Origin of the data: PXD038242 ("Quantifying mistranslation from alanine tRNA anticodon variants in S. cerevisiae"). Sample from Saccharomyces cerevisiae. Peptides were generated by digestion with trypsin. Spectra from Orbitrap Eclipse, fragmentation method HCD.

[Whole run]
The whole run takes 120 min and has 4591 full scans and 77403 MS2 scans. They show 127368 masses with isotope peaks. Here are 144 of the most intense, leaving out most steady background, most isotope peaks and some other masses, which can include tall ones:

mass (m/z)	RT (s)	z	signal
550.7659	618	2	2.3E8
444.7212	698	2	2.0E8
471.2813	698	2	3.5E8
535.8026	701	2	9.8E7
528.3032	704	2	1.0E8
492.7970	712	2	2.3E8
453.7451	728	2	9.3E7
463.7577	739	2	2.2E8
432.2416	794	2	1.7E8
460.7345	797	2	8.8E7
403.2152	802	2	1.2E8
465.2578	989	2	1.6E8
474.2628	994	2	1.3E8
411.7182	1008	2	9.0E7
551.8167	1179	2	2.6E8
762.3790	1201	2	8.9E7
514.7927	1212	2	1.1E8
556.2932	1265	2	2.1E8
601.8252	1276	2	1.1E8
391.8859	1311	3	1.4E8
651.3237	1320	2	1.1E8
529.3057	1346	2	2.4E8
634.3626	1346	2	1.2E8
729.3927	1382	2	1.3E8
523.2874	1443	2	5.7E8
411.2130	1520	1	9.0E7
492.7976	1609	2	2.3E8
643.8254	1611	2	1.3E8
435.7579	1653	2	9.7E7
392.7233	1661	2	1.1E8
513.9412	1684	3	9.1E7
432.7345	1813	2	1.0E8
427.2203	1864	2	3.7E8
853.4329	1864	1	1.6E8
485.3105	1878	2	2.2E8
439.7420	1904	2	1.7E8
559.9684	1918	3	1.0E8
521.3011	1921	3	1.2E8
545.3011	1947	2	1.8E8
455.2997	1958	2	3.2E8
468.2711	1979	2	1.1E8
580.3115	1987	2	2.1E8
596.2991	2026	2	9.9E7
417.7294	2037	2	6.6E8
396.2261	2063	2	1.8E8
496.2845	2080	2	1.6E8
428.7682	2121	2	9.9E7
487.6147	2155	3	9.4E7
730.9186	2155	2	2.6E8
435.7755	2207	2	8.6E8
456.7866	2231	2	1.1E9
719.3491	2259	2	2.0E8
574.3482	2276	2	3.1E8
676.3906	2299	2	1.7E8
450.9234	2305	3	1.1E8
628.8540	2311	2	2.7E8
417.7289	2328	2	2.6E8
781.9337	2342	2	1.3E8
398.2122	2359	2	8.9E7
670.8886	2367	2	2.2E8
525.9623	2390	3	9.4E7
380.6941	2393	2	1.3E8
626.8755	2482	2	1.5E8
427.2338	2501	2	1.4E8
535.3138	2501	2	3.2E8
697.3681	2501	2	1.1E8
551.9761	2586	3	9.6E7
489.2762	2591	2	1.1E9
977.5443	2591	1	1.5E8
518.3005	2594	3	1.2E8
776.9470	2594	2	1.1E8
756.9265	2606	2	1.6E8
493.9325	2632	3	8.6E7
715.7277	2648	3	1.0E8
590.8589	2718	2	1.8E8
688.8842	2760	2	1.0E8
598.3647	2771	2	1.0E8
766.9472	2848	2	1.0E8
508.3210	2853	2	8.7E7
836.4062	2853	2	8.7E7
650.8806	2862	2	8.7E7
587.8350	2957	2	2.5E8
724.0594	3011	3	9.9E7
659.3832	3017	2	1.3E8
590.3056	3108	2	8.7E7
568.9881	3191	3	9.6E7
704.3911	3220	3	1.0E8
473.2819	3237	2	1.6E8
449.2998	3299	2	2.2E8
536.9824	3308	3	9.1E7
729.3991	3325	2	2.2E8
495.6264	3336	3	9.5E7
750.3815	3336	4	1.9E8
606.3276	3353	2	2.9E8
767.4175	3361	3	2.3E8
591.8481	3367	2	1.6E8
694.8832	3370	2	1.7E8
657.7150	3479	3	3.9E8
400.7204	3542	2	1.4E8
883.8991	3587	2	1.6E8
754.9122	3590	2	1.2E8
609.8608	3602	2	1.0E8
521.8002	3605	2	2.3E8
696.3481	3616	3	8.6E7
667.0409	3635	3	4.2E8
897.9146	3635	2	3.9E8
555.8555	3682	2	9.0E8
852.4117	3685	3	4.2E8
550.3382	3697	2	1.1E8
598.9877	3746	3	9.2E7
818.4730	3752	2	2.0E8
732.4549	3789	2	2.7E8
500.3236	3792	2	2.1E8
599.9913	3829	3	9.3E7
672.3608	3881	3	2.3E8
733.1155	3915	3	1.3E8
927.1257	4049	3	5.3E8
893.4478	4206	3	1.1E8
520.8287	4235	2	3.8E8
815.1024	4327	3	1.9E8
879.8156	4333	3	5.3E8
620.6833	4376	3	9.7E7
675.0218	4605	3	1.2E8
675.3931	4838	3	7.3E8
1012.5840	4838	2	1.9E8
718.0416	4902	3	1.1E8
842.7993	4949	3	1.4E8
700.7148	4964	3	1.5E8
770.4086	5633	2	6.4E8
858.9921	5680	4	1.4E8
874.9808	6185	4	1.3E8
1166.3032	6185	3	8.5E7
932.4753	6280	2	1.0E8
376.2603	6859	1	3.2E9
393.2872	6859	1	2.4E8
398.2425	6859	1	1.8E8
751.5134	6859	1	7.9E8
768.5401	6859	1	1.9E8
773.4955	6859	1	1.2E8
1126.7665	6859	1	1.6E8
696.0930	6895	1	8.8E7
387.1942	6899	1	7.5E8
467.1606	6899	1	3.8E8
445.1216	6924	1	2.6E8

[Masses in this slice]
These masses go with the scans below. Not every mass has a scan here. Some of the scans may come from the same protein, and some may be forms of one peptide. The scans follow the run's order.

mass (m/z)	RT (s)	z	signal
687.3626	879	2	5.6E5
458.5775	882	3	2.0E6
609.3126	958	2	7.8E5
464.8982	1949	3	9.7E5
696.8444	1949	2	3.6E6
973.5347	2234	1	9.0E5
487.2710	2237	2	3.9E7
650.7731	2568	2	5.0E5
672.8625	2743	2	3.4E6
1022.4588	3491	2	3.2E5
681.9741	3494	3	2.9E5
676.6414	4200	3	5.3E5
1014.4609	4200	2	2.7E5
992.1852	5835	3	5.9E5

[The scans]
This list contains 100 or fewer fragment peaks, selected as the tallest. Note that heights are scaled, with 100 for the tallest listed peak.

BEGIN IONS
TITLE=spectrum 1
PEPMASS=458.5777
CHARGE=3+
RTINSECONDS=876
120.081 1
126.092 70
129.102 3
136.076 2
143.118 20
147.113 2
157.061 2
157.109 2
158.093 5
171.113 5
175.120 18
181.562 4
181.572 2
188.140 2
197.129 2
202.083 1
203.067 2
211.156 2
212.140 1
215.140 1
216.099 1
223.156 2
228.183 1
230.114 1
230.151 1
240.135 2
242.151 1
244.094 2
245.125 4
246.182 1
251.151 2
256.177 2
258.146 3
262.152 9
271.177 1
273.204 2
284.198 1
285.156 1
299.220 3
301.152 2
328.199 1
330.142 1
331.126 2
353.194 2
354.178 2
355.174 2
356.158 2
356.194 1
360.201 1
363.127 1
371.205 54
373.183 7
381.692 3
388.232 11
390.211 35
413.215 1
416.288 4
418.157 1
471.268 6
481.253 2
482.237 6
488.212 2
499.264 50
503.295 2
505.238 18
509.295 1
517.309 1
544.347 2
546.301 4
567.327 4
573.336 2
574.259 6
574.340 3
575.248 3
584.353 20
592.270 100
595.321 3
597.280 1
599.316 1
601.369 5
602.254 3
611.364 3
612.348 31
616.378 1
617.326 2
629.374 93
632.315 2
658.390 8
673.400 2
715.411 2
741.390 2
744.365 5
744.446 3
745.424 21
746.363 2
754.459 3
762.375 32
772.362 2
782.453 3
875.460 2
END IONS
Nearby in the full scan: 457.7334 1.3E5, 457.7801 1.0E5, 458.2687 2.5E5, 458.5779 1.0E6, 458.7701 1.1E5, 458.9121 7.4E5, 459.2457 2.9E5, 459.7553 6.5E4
Peak annotations: 592.27: y5, 126.09: immonium K(ac)-NH3, 371.21: b3, 499.26: b4, 390.21: y3, 762.38: y6, 612.35: b5, 143.12: immonium K(ac), 584.35: a5, 505.24: y4, 175.12: y1, 262.15: y2, 373.18: y3-NH3, 574.26: y5-H2O, 471.27: a4, 482.24: b4-NH3, 158.09: y1-NH3, 744.37: y6-H2O, 245.13: y2-NH3, 782.45: b6, 575.25: y5-NH3, 595.32: b5-NH3, 754.46: a6, 381.69: y6++, 258.15: internal K[Acetyl]S, 256.18: b2, 354.18: b3-NH3, 875.46: y7, 353.19: b3-H2O, 203.07: internal SD, 244.09: internal DQ, 488.21: y4-NH3, 157.11: y1-H2O, 331.13: internal SDQ, 481.25: b4-H2O, 240.14: internal K[Acetyl]S-H2O, 228.18: a2, 230.15: internal K[Acetyl]S-CO, 284.20: internal LK[Acetyl], 418.16: internal SDQS, 120.08: b2-NH3++, 242.15: internal QL, 216.10: internal QS
Candidates:
1) RVDQLK[Acetyl]SDQSR 99%
Protein: Keratin, type II cytoskeletal 1 (KRT1, P04264, Homo sapiens) (or a close relative), a common contaminant

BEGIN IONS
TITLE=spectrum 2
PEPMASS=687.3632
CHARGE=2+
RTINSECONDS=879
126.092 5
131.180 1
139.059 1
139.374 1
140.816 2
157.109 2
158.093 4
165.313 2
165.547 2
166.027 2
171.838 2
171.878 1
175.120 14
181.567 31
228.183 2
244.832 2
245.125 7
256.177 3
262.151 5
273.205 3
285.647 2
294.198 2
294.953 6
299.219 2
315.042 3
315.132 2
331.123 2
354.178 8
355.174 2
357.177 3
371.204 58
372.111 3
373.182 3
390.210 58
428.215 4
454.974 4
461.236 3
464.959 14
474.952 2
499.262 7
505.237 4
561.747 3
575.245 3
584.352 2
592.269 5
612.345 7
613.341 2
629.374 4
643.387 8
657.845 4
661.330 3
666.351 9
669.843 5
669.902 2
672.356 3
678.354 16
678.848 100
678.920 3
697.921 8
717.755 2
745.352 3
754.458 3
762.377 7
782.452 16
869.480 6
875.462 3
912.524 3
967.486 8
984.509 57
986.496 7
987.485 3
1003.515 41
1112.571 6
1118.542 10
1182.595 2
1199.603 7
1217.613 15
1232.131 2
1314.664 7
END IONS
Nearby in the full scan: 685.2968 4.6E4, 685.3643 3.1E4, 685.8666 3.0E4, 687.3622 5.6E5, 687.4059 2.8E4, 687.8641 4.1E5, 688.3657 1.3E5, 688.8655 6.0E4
The same neutral mass as scan 1, in a different charge state and at about the same time. Shared peaks include that scan's b6, y1, y2, y3, y4, y5, y6 and y7.
Peak annotations: 678.85: parent-NH3++, 371.20: b3, 390.21: y3, 984.51: b8, 1003.52: y8, 678.35: parent-H2O++, 782.45: b6, 1217.61: y10, 175.12: y1, 1118.54: y9, 967.49: b8-NH3, 354.18: b3-NH3, 986.50: y8-NH3, 762.38: y6, 1199.60: b10, 612.35: b5, 499.26: b4, 245.13: y2-NH3, 869.48: b7, 1112.57: b9, 262.15: y2, 126.09: immonium K(ac)-NH3, 592.27: y5, 158.09: y1-NH3, 505.24: y4, 875.46: y7, 373.18: y3-NH3, 745.35: y6-NH3, 256.18: b2, 575.25: y5-NH3, 357.18: internal DQL, 754.46: a6, 157.11: y1-H2O, 584.35: a5, 331.12: internal SDQ, 228.18: a2
Candidates:
1) RVDQLK[Acetyl]SDQSR 99%
Protein: Keratin, type II cytoskeletal 1 (KRT1, P04264, Homo sapiens) (or a close relative), a common contaminant

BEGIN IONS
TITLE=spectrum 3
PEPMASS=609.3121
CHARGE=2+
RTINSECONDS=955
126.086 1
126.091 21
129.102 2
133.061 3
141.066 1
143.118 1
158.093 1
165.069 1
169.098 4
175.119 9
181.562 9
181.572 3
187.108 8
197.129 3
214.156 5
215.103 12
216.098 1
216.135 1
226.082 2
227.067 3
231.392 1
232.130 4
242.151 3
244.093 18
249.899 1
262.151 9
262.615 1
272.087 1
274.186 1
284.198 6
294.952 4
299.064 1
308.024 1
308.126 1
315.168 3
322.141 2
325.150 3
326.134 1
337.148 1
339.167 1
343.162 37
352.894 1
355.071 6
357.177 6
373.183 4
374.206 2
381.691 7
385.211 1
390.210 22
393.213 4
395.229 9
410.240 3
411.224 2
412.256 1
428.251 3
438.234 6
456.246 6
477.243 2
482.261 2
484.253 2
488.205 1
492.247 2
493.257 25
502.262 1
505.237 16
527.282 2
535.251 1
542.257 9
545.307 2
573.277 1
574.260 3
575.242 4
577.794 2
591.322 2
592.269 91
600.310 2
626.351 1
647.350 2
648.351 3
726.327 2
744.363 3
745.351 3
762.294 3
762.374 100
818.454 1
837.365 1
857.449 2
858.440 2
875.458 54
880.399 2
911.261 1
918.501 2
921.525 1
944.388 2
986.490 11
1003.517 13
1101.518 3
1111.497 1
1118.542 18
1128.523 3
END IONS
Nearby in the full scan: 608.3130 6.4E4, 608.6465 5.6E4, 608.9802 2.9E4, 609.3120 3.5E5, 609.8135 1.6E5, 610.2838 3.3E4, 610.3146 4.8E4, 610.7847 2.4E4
Compared with scan 1, the neutral mass is about 156.10 Da lighter. Shared peaks include that scan's y1, y2, y3, y4, y5, y6, y6++ and y7. Shifted by that mass: that scan's b3 to 215.10 (b2 here), b4 to 343.16 (b3 here), b5 to 456.25 (b4 here), b6 to 626.35 (b5 here).
Peak annotations: 762.37: y6, 592.27: y5, 875.46: y7, 343.16: b3, 493.26: y8-H2O++, 390.21: y3, 126.09: immonium K(ac)-NH3, 1118.54: y9, 244.09: internal DQ, 505.24: y4, 1003.52: y8, 215.10: b2, 986.49: y8-NH3, 175.12: y1, 262.15: y2, 187.11: a2, 381.69: y6++, 357.18: internal DQL, 456.25: b4, 438.23: y7++, 284.20: internal LK[Acetyl], 214.16: internal QL-CO, 575.24: y5-NH3, 373.18: y3-NH3, 315.17: a3, 745.35: y6-NH3, 242.15: internal QL, 744.36: y6-H2O, 428.25: a4, 574.26: y5-H2O, 325.15: b3-H2O, 1101.52: y9-NH3, 527.28: internal DQLK[Acetyl], 600.31: parent-H2O++, 858.44: y7-NH3, 857.45: y7-H2O, 216.10: internal QS, 143.12: immonium K(ac), 412.26: internal QLK[Acetyl], 502.26: y8++, 326.13: b3-NH3, 626.35: b5, 158.09: y1-NH3
Candidates:
1) VDQLK[Acetyl]SDQSR 99%
Protein: Keratin, type II cytoskeletal 1 (KRT1, P04264, Homo sapiens) (or a close relative), a common contaminant

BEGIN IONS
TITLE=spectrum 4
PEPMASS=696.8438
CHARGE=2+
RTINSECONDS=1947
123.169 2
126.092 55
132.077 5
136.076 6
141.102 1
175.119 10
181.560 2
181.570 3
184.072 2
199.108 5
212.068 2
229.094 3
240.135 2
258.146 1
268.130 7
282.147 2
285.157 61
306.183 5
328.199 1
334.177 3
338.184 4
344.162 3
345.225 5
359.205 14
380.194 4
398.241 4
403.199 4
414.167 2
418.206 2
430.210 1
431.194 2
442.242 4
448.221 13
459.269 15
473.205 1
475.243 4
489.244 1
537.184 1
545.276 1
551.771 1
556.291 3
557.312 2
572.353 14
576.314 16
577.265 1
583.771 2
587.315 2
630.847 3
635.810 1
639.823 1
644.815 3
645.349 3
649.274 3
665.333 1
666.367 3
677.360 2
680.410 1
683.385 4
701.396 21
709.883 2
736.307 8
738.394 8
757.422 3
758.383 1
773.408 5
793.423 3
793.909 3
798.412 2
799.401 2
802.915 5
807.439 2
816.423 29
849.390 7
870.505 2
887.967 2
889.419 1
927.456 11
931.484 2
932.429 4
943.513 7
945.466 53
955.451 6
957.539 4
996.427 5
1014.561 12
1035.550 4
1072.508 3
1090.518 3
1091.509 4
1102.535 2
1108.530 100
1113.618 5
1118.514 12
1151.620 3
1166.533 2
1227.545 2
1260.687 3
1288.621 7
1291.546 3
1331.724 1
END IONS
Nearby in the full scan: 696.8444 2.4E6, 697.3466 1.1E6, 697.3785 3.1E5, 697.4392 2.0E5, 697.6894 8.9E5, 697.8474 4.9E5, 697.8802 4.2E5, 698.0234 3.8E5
Peak annotations: 1108.53: y8, 285.16: b2, 126.09: immonium K(ac)-NH3, 945.47: y7, 816.42: y6, 701.40: y5, 459.27: y3, 572.35: y4, 448.22: b3, 927.46: y7-H2O, 175.12: y1, 268.13: b2-NH3, 136.08: immonium Y, 306.18: internal K[Acetyl]Y-CO, 345.23: y2, 398.24: internal INK[Acetyl], 683.39: y5-H2O, 442.24: y3-NH3, 1091.51: y8-NH3, 1090.52: y8-H2O, 334.18: internal K[Acetyl]Y, 431.19: b3-NH3, 799.40: y6-NH3, 798.41: y6-H2O, 537.18: internal YEDE, 328.20: y2-NH3, 577.27: b4, 639.82: y9++, 430.21: b3-H2O
Candidates:
1) NK[Acetyl]YEDEINK[Acetyl]R 90%
Protein: Keratin, type II cytoskeletal 1 (KRT1, P04264, Homo sapiens) (or a close relative), a common contaminant

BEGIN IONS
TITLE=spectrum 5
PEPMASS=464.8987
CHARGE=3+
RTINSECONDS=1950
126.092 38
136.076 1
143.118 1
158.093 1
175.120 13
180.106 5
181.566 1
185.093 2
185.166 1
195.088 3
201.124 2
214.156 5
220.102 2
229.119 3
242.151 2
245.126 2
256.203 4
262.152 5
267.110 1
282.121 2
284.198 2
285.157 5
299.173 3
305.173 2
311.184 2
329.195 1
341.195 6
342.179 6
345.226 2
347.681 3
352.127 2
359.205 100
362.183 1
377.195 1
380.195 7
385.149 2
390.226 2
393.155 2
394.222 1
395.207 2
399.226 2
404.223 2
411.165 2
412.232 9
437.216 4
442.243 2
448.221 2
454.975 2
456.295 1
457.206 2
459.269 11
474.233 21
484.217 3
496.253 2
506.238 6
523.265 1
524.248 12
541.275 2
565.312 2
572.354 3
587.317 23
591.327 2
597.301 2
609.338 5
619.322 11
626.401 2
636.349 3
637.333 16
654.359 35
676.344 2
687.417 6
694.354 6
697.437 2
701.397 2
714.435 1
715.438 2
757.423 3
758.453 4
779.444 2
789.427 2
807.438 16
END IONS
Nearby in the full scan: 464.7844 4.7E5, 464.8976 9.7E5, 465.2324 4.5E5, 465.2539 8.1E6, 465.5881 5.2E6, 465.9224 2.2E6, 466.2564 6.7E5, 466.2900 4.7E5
Peak annotations: 126.09: immonium K(ac)-NH3, 175.12: y1, 459.27: y3, 285.16: b2, 572.35: y4, 442.24: y3-NH3, 701.40: y5, 448.22: b3, 345.23: y2, 158.09: y1-NH3, 136.08: immonium Y, 143.12: immonium K(ac)
Candidates:
1) NK[Acetyl]YEDEINK[Acetyl]R 40%
2) other 60%
Protein: Keratin, type II cytoskeletal 1 (KRT1, P04264, Homo sapiens) (or a close relative), a common contaminant, if the peptide is right

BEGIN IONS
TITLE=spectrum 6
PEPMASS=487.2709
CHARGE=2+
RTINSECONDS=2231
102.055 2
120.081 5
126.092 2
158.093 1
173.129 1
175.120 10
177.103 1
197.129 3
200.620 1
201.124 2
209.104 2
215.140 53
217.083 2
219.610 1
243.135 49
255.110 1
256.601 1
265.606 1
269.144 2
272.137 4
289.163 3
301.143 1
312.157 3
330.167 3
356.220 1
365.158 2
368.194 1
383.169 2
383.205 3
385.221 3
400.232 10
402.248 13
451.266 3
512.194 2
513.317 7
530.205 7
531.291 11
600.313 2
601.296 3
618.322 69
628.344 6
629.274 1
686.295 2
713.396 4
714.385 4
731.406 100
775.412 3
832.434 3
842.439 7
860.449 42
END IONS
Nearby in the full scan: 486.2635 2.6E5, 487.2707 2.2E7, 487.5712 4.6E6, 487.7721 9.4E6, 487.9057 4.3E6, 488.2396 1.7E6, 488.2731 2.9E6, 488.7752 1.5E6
Peak annotations: 731.41: y6, 618.32: y5, 215.14: a2, 243.14: b2, 860.45: y7, 402.25: y3, 531.29: y4, 175.12: y1, 842.44: y7-H2O, 272.14: y2-NH3, 714.39: y6-NH3, 713.40: y6-H2O, 289.16: y2, 312.16: internal EIS-H2O, 330.17: internal EIS, 385.22: y3-NH3, 601.30: y5-NH3, 201.12: internal IS, 217.08: internal SE, 600.31: y5-H2O, 102.06: immonium E, 173.13: internal IS-CO, 158.09: y1-NH3, 356.22: b3
Candidates:
1) IEISELNR 99%
Protein: Keratin, type II cytoskeletal 1 (KRT1, P04264, Homo sapiens) (or a close relative), a common contaminant

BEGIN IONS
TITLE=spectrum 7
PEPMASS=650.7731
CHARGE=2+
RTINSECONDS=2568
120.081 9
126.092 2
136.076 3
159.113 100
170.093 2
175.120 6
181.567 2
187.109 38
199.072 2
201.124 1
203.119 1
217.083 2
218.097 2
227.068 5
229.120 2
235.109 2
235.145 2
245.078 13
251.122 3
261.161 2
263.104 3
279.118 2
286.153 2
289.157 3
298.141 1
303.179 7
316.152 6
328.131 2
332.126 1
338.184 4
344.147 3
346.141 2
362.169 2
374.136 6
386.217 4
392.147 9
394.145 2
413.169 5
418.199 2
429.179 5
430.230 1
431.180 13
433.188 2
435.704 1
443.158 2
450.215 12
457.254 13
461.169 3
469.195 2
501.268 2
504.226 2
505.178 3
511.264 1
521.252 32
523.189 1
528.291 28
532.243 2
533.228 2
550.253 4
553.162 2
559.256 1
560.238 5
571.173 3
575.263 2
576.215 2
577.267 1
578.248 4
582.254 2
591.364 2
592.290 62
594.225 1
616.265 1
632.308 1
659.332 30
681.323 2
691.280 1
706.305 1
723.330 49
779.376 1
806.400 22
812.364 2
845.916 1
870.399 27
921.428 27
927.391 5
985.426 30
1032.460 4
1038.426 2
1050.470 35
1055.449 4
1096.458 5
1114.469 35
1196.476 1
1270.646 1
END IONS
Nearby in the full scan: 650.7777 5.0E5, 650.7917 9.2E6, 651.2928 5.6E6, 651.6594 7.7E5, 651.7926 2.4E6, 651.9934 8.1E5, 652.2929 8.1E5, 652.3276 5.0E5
Peak annotations: 175.12: y1, 927.39: y7, 338.18: y2, 1055.45: y8, 136.08: immonium Y, 812.36: y6, 218.10: a2, 582.25: y4, 681.32: y5, 1038.43: y8-NH3
Candidates:
1) NMQDMVEDYR 90%
Protein: Keratin, type II cytoskeletal 1 (KRT1, P04264, Homo sapiens) (or a close relative), a common contaminant

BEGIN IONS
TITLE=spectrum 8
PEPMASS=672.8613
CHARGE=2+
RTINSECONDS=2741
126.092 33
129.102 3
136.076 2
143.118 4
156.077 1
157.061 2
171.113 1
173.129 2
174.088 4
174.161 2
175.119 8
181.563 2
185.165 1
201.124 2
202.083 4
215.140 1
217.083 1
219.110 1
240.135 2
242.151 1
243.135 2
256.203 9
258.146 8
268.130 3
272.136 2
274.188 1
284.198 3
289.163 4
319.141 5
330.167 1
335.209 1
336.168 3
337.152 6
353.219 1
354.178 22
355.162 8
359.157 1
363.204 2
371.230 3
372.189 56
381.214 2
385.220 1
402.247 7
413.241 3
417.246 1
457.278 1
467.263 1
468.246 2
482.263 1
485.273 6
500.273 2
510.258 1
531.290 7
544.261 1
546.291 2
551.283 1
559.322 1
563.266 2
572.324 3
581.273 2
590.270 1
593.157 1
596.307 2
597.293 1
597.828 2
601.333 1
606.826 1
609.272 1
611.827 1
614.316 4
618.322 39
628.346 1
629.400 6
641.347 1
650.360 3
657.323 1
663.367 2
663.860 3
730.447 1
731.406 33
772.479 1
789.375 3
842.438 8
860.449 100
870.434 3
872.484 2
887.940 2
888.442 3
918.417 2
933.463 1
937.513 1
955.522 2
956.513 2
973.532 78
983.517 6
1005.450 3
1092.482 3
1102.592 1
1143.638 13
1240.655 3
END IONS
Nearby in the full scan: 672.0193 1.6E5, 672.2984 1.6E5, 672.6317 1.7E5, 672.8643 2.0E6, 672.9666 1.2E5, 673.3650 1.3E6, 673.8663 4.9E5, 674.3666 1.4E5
Against scan 6, the neutral mass is about 371.18 Da heavier. Recurring here: scan 6's y1, y2, y3, y4, y5, y6 and y7. Moved by the same mass: scan 6's b2 to 614.32 (b5 here).
Peak annotations: 860.45: y7, 973.53: y8, 372.19: b3, 618.32: y5, 731.41: y6, 126.09: immonium K(ac)-NH3, 354.18: b3-H2O, 1143.64: y9, 256.20: internal K[Acetyl]I-CO, 842.44: y7-H2O, 355.16: b3-NH3, 258.15: internal SK[Acetyl], 175.12: y1, 402.25: y3, 531.29: y4, 485.27: b4, 289.16: y2, 174.09: a2, 143.12: immonium K(ac), 614.32: b5, 202.08: b2, 284.20: internal K[Acetyl]I, 413.24: internal K[Acetyl]IE, 572.32: y9++, 663.86: parent-H2O++, 371.23: internal SK[Acetyl]I, 956.51: y8-NH3, 500.27: internal SK[Acetyl]IE, 955.52: y8-H2O, 243.14: internal IE, 272.14: y2-NH3, 468.25: b4-NH3, 201.12: internal IS, 596.31: b5-H2O, 240.14: internal SK[Acetyl]-H2O, 173.13: internal IS-CO, 353.22: internal SK[Acetyl]I-H2O, 217.08: internal SE, 597.29: b5-NH3, 215.14: internal IE-CO, 330.17: internal EIS, 467.26: b4-H2O, 385.22: y3-NH3, 457.28: a4
Candidates:
1) NSK[Acetyl]IEISELNR 99%
Protein: Keratin, type II cytoskeletal 1 (KRT1, P04264, Homo sapiens) (or a close relative), a common contaminant

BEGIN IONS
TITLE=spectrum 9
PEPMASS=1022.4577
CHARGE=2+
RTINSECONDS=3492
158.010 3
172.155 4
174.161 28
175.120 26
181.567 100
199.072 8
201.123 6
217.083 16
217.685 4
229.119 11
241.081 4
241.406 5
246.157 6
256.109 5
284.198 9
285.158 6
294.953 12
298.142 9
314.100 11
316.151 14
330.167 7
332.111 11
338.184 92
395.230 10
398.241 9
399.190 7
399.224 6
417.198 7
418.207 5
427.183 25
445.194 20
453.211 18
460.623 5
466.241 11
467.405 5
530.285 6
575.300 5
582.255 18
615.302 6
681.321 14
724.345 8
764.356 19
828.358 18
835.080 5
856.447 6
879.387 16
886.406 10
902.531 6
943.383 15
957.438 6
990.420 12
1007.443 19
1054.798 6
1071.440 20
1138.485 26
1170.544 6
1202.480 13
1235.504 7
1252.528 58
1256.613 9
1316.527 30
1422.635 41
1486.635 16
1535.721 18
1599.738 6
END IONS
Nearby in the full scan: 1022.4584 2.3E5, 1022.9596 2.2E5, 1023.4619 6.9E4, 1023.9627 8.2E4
Compared with scan 7, the neutral mass is about 743.37 Da heavier. The peaks in common include that scan's y1, y2, y4 and y5.
Peak annotations: 338.18: y2, 1252.53: y10-CH4SO, 1422.64: y11-CH4SO, 1316.53: y10, 1138.49: y9-CH4SO, 175.12: y1, 427.18: b4-H2O, 1071.44: y8, 445.19: b4, 1007.44: y8-CH4SO, 764.36: y6-CH4SO, 828.36: y6, 453.21: y3, 582.26: y4, 1535.72: y12-CH4SO, 1486.64: y11, 879.39: y7-CH4SO, 943.38: y7, 681.32: y5, 316.15: b3, 1202.48: y9, 229.12: b2, 332.11: internal DSE, 314.10: internal DSE-H2O, 398.24: internal LK[Acetyl]N, 298.14: b3-H2O, 417.20: a4, 330.17: internal SEL, 201.12: a2
Candidates:
1) LDSELK[Acetyl]NMQDM[Oxidation]VEDYR 99%
Protein: Keratin, type II cytoskeletal 1 (KRT1, P04264, Homo sapiens) (or a close relative), a common contaminant

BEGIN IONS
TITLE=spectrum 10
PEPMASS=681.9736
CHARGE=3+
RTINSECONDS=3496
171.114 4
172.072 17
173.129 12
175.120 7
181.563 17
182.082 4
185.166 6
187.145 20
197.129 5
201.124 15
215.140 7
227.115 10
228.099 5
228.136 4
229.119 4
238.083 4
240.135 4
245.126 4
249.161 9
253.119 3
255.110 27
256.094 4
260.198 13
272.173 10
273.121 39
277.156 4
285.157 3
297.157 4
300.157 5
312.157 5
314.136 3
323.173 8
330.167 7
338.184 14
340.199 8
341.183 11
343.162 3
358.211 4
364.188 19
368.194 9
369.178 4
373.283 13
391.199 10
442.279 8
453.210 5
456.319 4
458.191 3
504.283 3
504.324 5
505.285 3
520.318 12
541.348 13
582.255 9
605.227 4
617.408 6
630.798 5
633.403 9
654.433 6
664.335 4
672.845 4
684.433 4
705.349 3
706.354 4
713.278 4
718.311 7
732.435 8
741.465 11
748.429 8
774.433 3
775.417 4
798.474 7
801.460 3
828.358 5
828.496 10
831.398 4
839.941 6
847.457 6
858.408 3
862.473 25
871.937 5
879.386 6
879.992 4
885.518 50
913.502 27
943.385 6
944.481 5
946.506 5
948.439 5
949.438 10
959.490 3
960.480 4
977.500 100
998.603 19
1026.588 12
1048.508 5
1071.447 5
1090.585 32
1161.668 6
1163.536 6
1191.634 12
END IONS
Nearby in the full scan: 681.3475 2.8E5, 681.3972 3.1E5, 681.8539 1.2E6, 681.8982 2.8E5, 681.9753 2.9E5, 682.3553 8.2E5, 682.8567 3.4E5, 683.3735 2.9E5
The same neutral mass as scan 9, in a different charge state and at about the same time. The peaks in common include that scan's b2, y1, y2, y3, y4, y6, y7 and y8.
Peak annotations: 201.12: a2, 338.18: y2, 582.26: y4, 175.12: y1, 879.39: y7-CH4SO, 943.39: y7, 453.21: y3, 1071.45: y8, 828.36: y6, 229.12: b2
Candidates:
1) LDSELK[Acetyl]NMQDM[Oxidation]VEDYR 90%
Protein: Keratin, type II cytoskeletal 1 (KRT1, P04264, Homo sapiens) (or a close relative), a common contaminant

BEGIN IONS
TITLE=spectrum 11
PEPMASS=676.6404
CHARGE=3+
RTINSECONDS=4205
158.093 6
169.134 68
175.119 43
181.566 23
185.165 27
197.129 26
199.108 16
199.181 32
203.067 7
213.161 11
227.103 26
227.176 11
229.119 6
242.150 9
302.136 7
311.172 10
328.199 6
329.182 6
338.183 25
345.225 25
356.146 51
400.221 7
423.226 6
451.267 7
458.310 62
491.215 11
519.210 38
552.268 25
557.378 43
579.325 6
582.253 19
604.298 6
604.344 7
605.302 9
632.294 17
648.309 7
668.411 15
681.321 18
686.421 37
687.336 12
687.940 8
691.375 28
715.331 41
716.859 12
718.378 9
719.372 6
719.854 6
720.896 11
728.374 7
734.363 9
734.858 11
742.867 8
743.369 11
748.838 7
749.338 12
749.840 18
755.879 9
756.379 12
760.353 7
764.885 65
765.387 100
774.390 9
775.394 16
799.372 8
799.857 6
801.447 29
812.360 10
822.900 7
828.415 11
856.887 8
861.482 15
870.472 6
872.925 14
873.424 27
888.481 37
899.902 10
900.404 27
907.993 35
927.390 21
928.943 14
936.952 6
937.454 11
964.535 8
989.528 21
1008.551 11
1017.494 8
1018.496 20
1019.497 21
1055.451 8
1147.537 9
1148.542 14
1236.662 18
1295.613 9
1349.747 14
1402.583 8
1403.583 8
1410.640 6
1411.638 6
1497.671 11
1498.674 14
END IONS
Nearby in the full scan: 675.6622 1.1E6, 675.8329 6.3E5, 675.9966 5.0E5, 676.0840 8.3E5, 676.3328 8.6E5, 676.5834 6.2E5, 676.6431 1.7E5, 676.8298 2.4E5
Compared with scan 10, the neutral mass is about 16.00 Da lighter. Shared peaks include that scan's b2, y1, y2 and y4. Shifted by that mass: that scan's y6 to 812.36, y7 to 927.39, y8 to 1055.45.
Peak annotations: 175.12: y1, 900.40: y14++, 338.18: y2, 927.39: y7, 582.25: y4, 681.32: y5, 812.36: y6, 1055.45: y8, 856.89: y13++, 158.09: y1-NH3, 229.12: b2
Candidates:
1) LDSELK[Acetyl]NMQDMVEDYR 90%
Protein: Keratin, type II cytoskeletal 1 (KRT1, P04264, Homo sapiens) (or a close relative), a common contaminant

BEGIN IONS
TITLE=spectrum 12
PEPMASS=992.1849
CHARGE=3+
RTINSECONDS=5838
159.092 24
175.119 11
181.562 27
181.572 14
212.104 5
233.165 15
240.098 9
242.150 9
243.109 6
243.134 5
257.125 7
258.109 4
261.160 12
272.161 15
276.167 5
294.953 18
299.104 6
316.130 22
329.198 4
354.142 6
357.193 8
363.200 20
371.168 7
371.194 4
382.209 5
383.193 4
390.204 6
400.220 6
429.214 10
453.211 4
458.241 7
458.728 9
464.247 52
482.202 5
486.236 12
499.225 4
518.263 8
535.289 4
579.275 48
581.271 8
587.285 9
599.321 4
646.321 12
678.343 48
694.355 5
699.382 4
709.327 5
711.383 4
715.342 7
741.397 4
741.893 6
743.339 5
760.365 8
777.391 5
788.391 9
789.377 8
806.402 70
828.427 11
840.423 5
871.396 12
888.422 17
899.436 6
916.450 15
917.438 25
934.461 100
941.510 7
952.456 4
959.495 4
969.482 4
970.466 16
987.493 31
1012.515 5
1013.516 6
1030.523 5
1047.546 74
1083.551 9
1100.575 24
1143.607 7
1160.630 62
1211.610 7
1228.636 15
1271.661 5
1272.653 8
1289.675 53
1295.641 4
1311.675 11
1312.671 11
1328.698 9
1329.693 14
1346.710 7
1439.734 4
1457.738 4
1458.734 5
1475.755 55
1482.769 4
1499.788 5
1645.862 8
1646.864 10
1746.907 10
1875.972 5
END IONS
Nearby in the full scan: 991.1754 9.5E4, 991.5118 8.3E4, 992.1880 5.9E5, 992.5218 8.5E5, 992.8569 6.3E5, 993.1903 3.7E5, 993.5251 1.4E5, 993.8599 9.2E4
Peak annotations: 934.46: y8, 1047.55: y9, 806.40: y7, 1160.63: y10, 1475.76: y12, 1289.68: y11, 464.25: y4, 579.28: y5, 678.34: y6, 987.49: b8, 917.44: y8-NH3, 1100.58: b9, 159.09: immonium W, 316.13: internal WE, 363.20: y3, 888.42: b7, 970.47: b8-NH3, 272.16: internal TK[Acetyl], 233.17: a2, 1228.64: b10, 916.45: y8-H2O, 1329.69: b11, 646.32: b5, 486.24: internal K[Acetyl]WE, 871.40: b7-NH3, 261.16: b2, 1312.67: b11-H2O M+1, 175.12: y1, 1311.68: b11-H2O, 429.21: internal WEL, 1646.86: y13 M+1, 1746.91: y14, 240.10: internal EQ-H2O, 242.15: internal LQ, 1083.55: b9-NH3, 458.73: y8-H2O++, 788.39: y7-H2O, 587.29: internal TK[Acetyl]WE, 789.38: y7-NH3, 357.19: internal K[Acetyl]W, 1645.86: y13, 1272.65: y11-NH3, 760.37: b6, 518.26: b4, 371.17: internal QQN, 1143.61: y10-NH3, 1211.61: b10-NH3, 257.13: internal QQ, 458.24: internal TK[Acetyl]W, 243.11: internal QN, 741.89: b12-H2O++ M+1, 400.22: internal QTK[Acetyl], 390.20: b3, 1499.79: b12, 1458.73: y12-NH3, 743.34: b6-NH3, 243.13: internal LE, 1271.66: y11-H2O, 382.21: internal QTK[Acetyl]-H2O, 1030.52: y9-NH3, 276.17: y2, 1482.77: b12-NH3, 329.20: internal K[Acetyl]W-CO, 969.48: b8-H2O, 741.40: b12-H2O++, 258.11: internal EQ, 1457.74: y12-H2O, 599.32: internal K[Acetyl]WEL, 959.50: a8, 499.23: internal QQNQ, 371.19: internal LEQ
Candidates:
1) FLEQQNQVLQTK[Acetyl]WELLQQVDTSTR 99%
Protein: Keratin, type II cytoskeletal 1 (KRT1, P04264, Homo sapiens) (or a close relative), a common contaminant

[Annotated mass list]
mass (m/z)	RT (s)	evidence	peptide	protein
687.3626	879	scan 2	RVDQLK[Acetyl]SDQSR	KRT1 of Homo sapiens (or a close relative), a contaminant
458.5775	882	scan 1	RVDQLK[Acetyl]SDQSR	KRT1 of Homo sapiens (or a close relative), a contaminant
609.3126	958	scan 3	VDQLK[Acetyl]SDQSR	KRT1 of Homo sapiens (or a close relative), a contaminant
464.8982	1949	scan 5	NK[Acetyl]YEDEINK[Acetyl]R (only a guess)	KRT1 of Homo sapiens (or a close relative), a contaminant, if the peptide is right
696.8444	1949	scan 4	NK[Acetyl]YEDEINK[Acetyl]R	KRT1 of Homo sapiens (or a close relative), a contaminant
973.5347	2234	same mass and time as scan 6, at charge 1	IEISELNR	KRT1 of Homo sapiens (or a close relative), a contaminant
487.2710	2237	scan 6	IEISELNR	KRT1 of Homo sapiens (or a close relative), a contaminant
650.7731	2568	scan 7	NMQDMVEDYR	KRT1 of Homo sapiens (or a close relative), a contaminant
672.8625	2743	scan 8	NSK[Acetyl]IEISELNR	KRT1 of Homo sapiens (or a close relative), a contaminant
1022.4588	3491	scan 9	LDSELK[Acetyl]NMQDM[Oxidation]VEDYR	KRT1 of Homo sapiens (or a close relative), a contaminant
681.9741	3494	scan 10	LDSELK[Acetyl]NMQDM[Oxidation]VEDYR	KRT1 of Homo sapiens (or a close relative), a contaminant
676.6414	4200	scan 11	LDSELK[Acetyl]NMQDMVEDYR	KRT1 of Homo sapiens (or a close relative), a contaminant
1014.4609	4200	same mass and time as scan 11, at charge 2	LDSELK[Acetyl]NMQDMVEDYR	KRT1 of Homo sapiens (or a close relative), a contaminant
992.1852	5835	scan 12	FLEQQNQVLQTK[Acetyl]WELLQQVDTSTR	KRT1 of Homo sapiens (or a close relative), a contaminant

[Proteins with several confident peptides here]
- Scans 1, 2, 3, 4, 6, 7, 8, 9, 10, 11 and 12: 8 peptides of Keratin, type II cytoskeletal 1 (KRT1, P04264, Homo sapiens), a common contaminant. These scans cover residues 200-223, 241-277 and 393-403 of its 644 residues. Scan 5 may belong here too.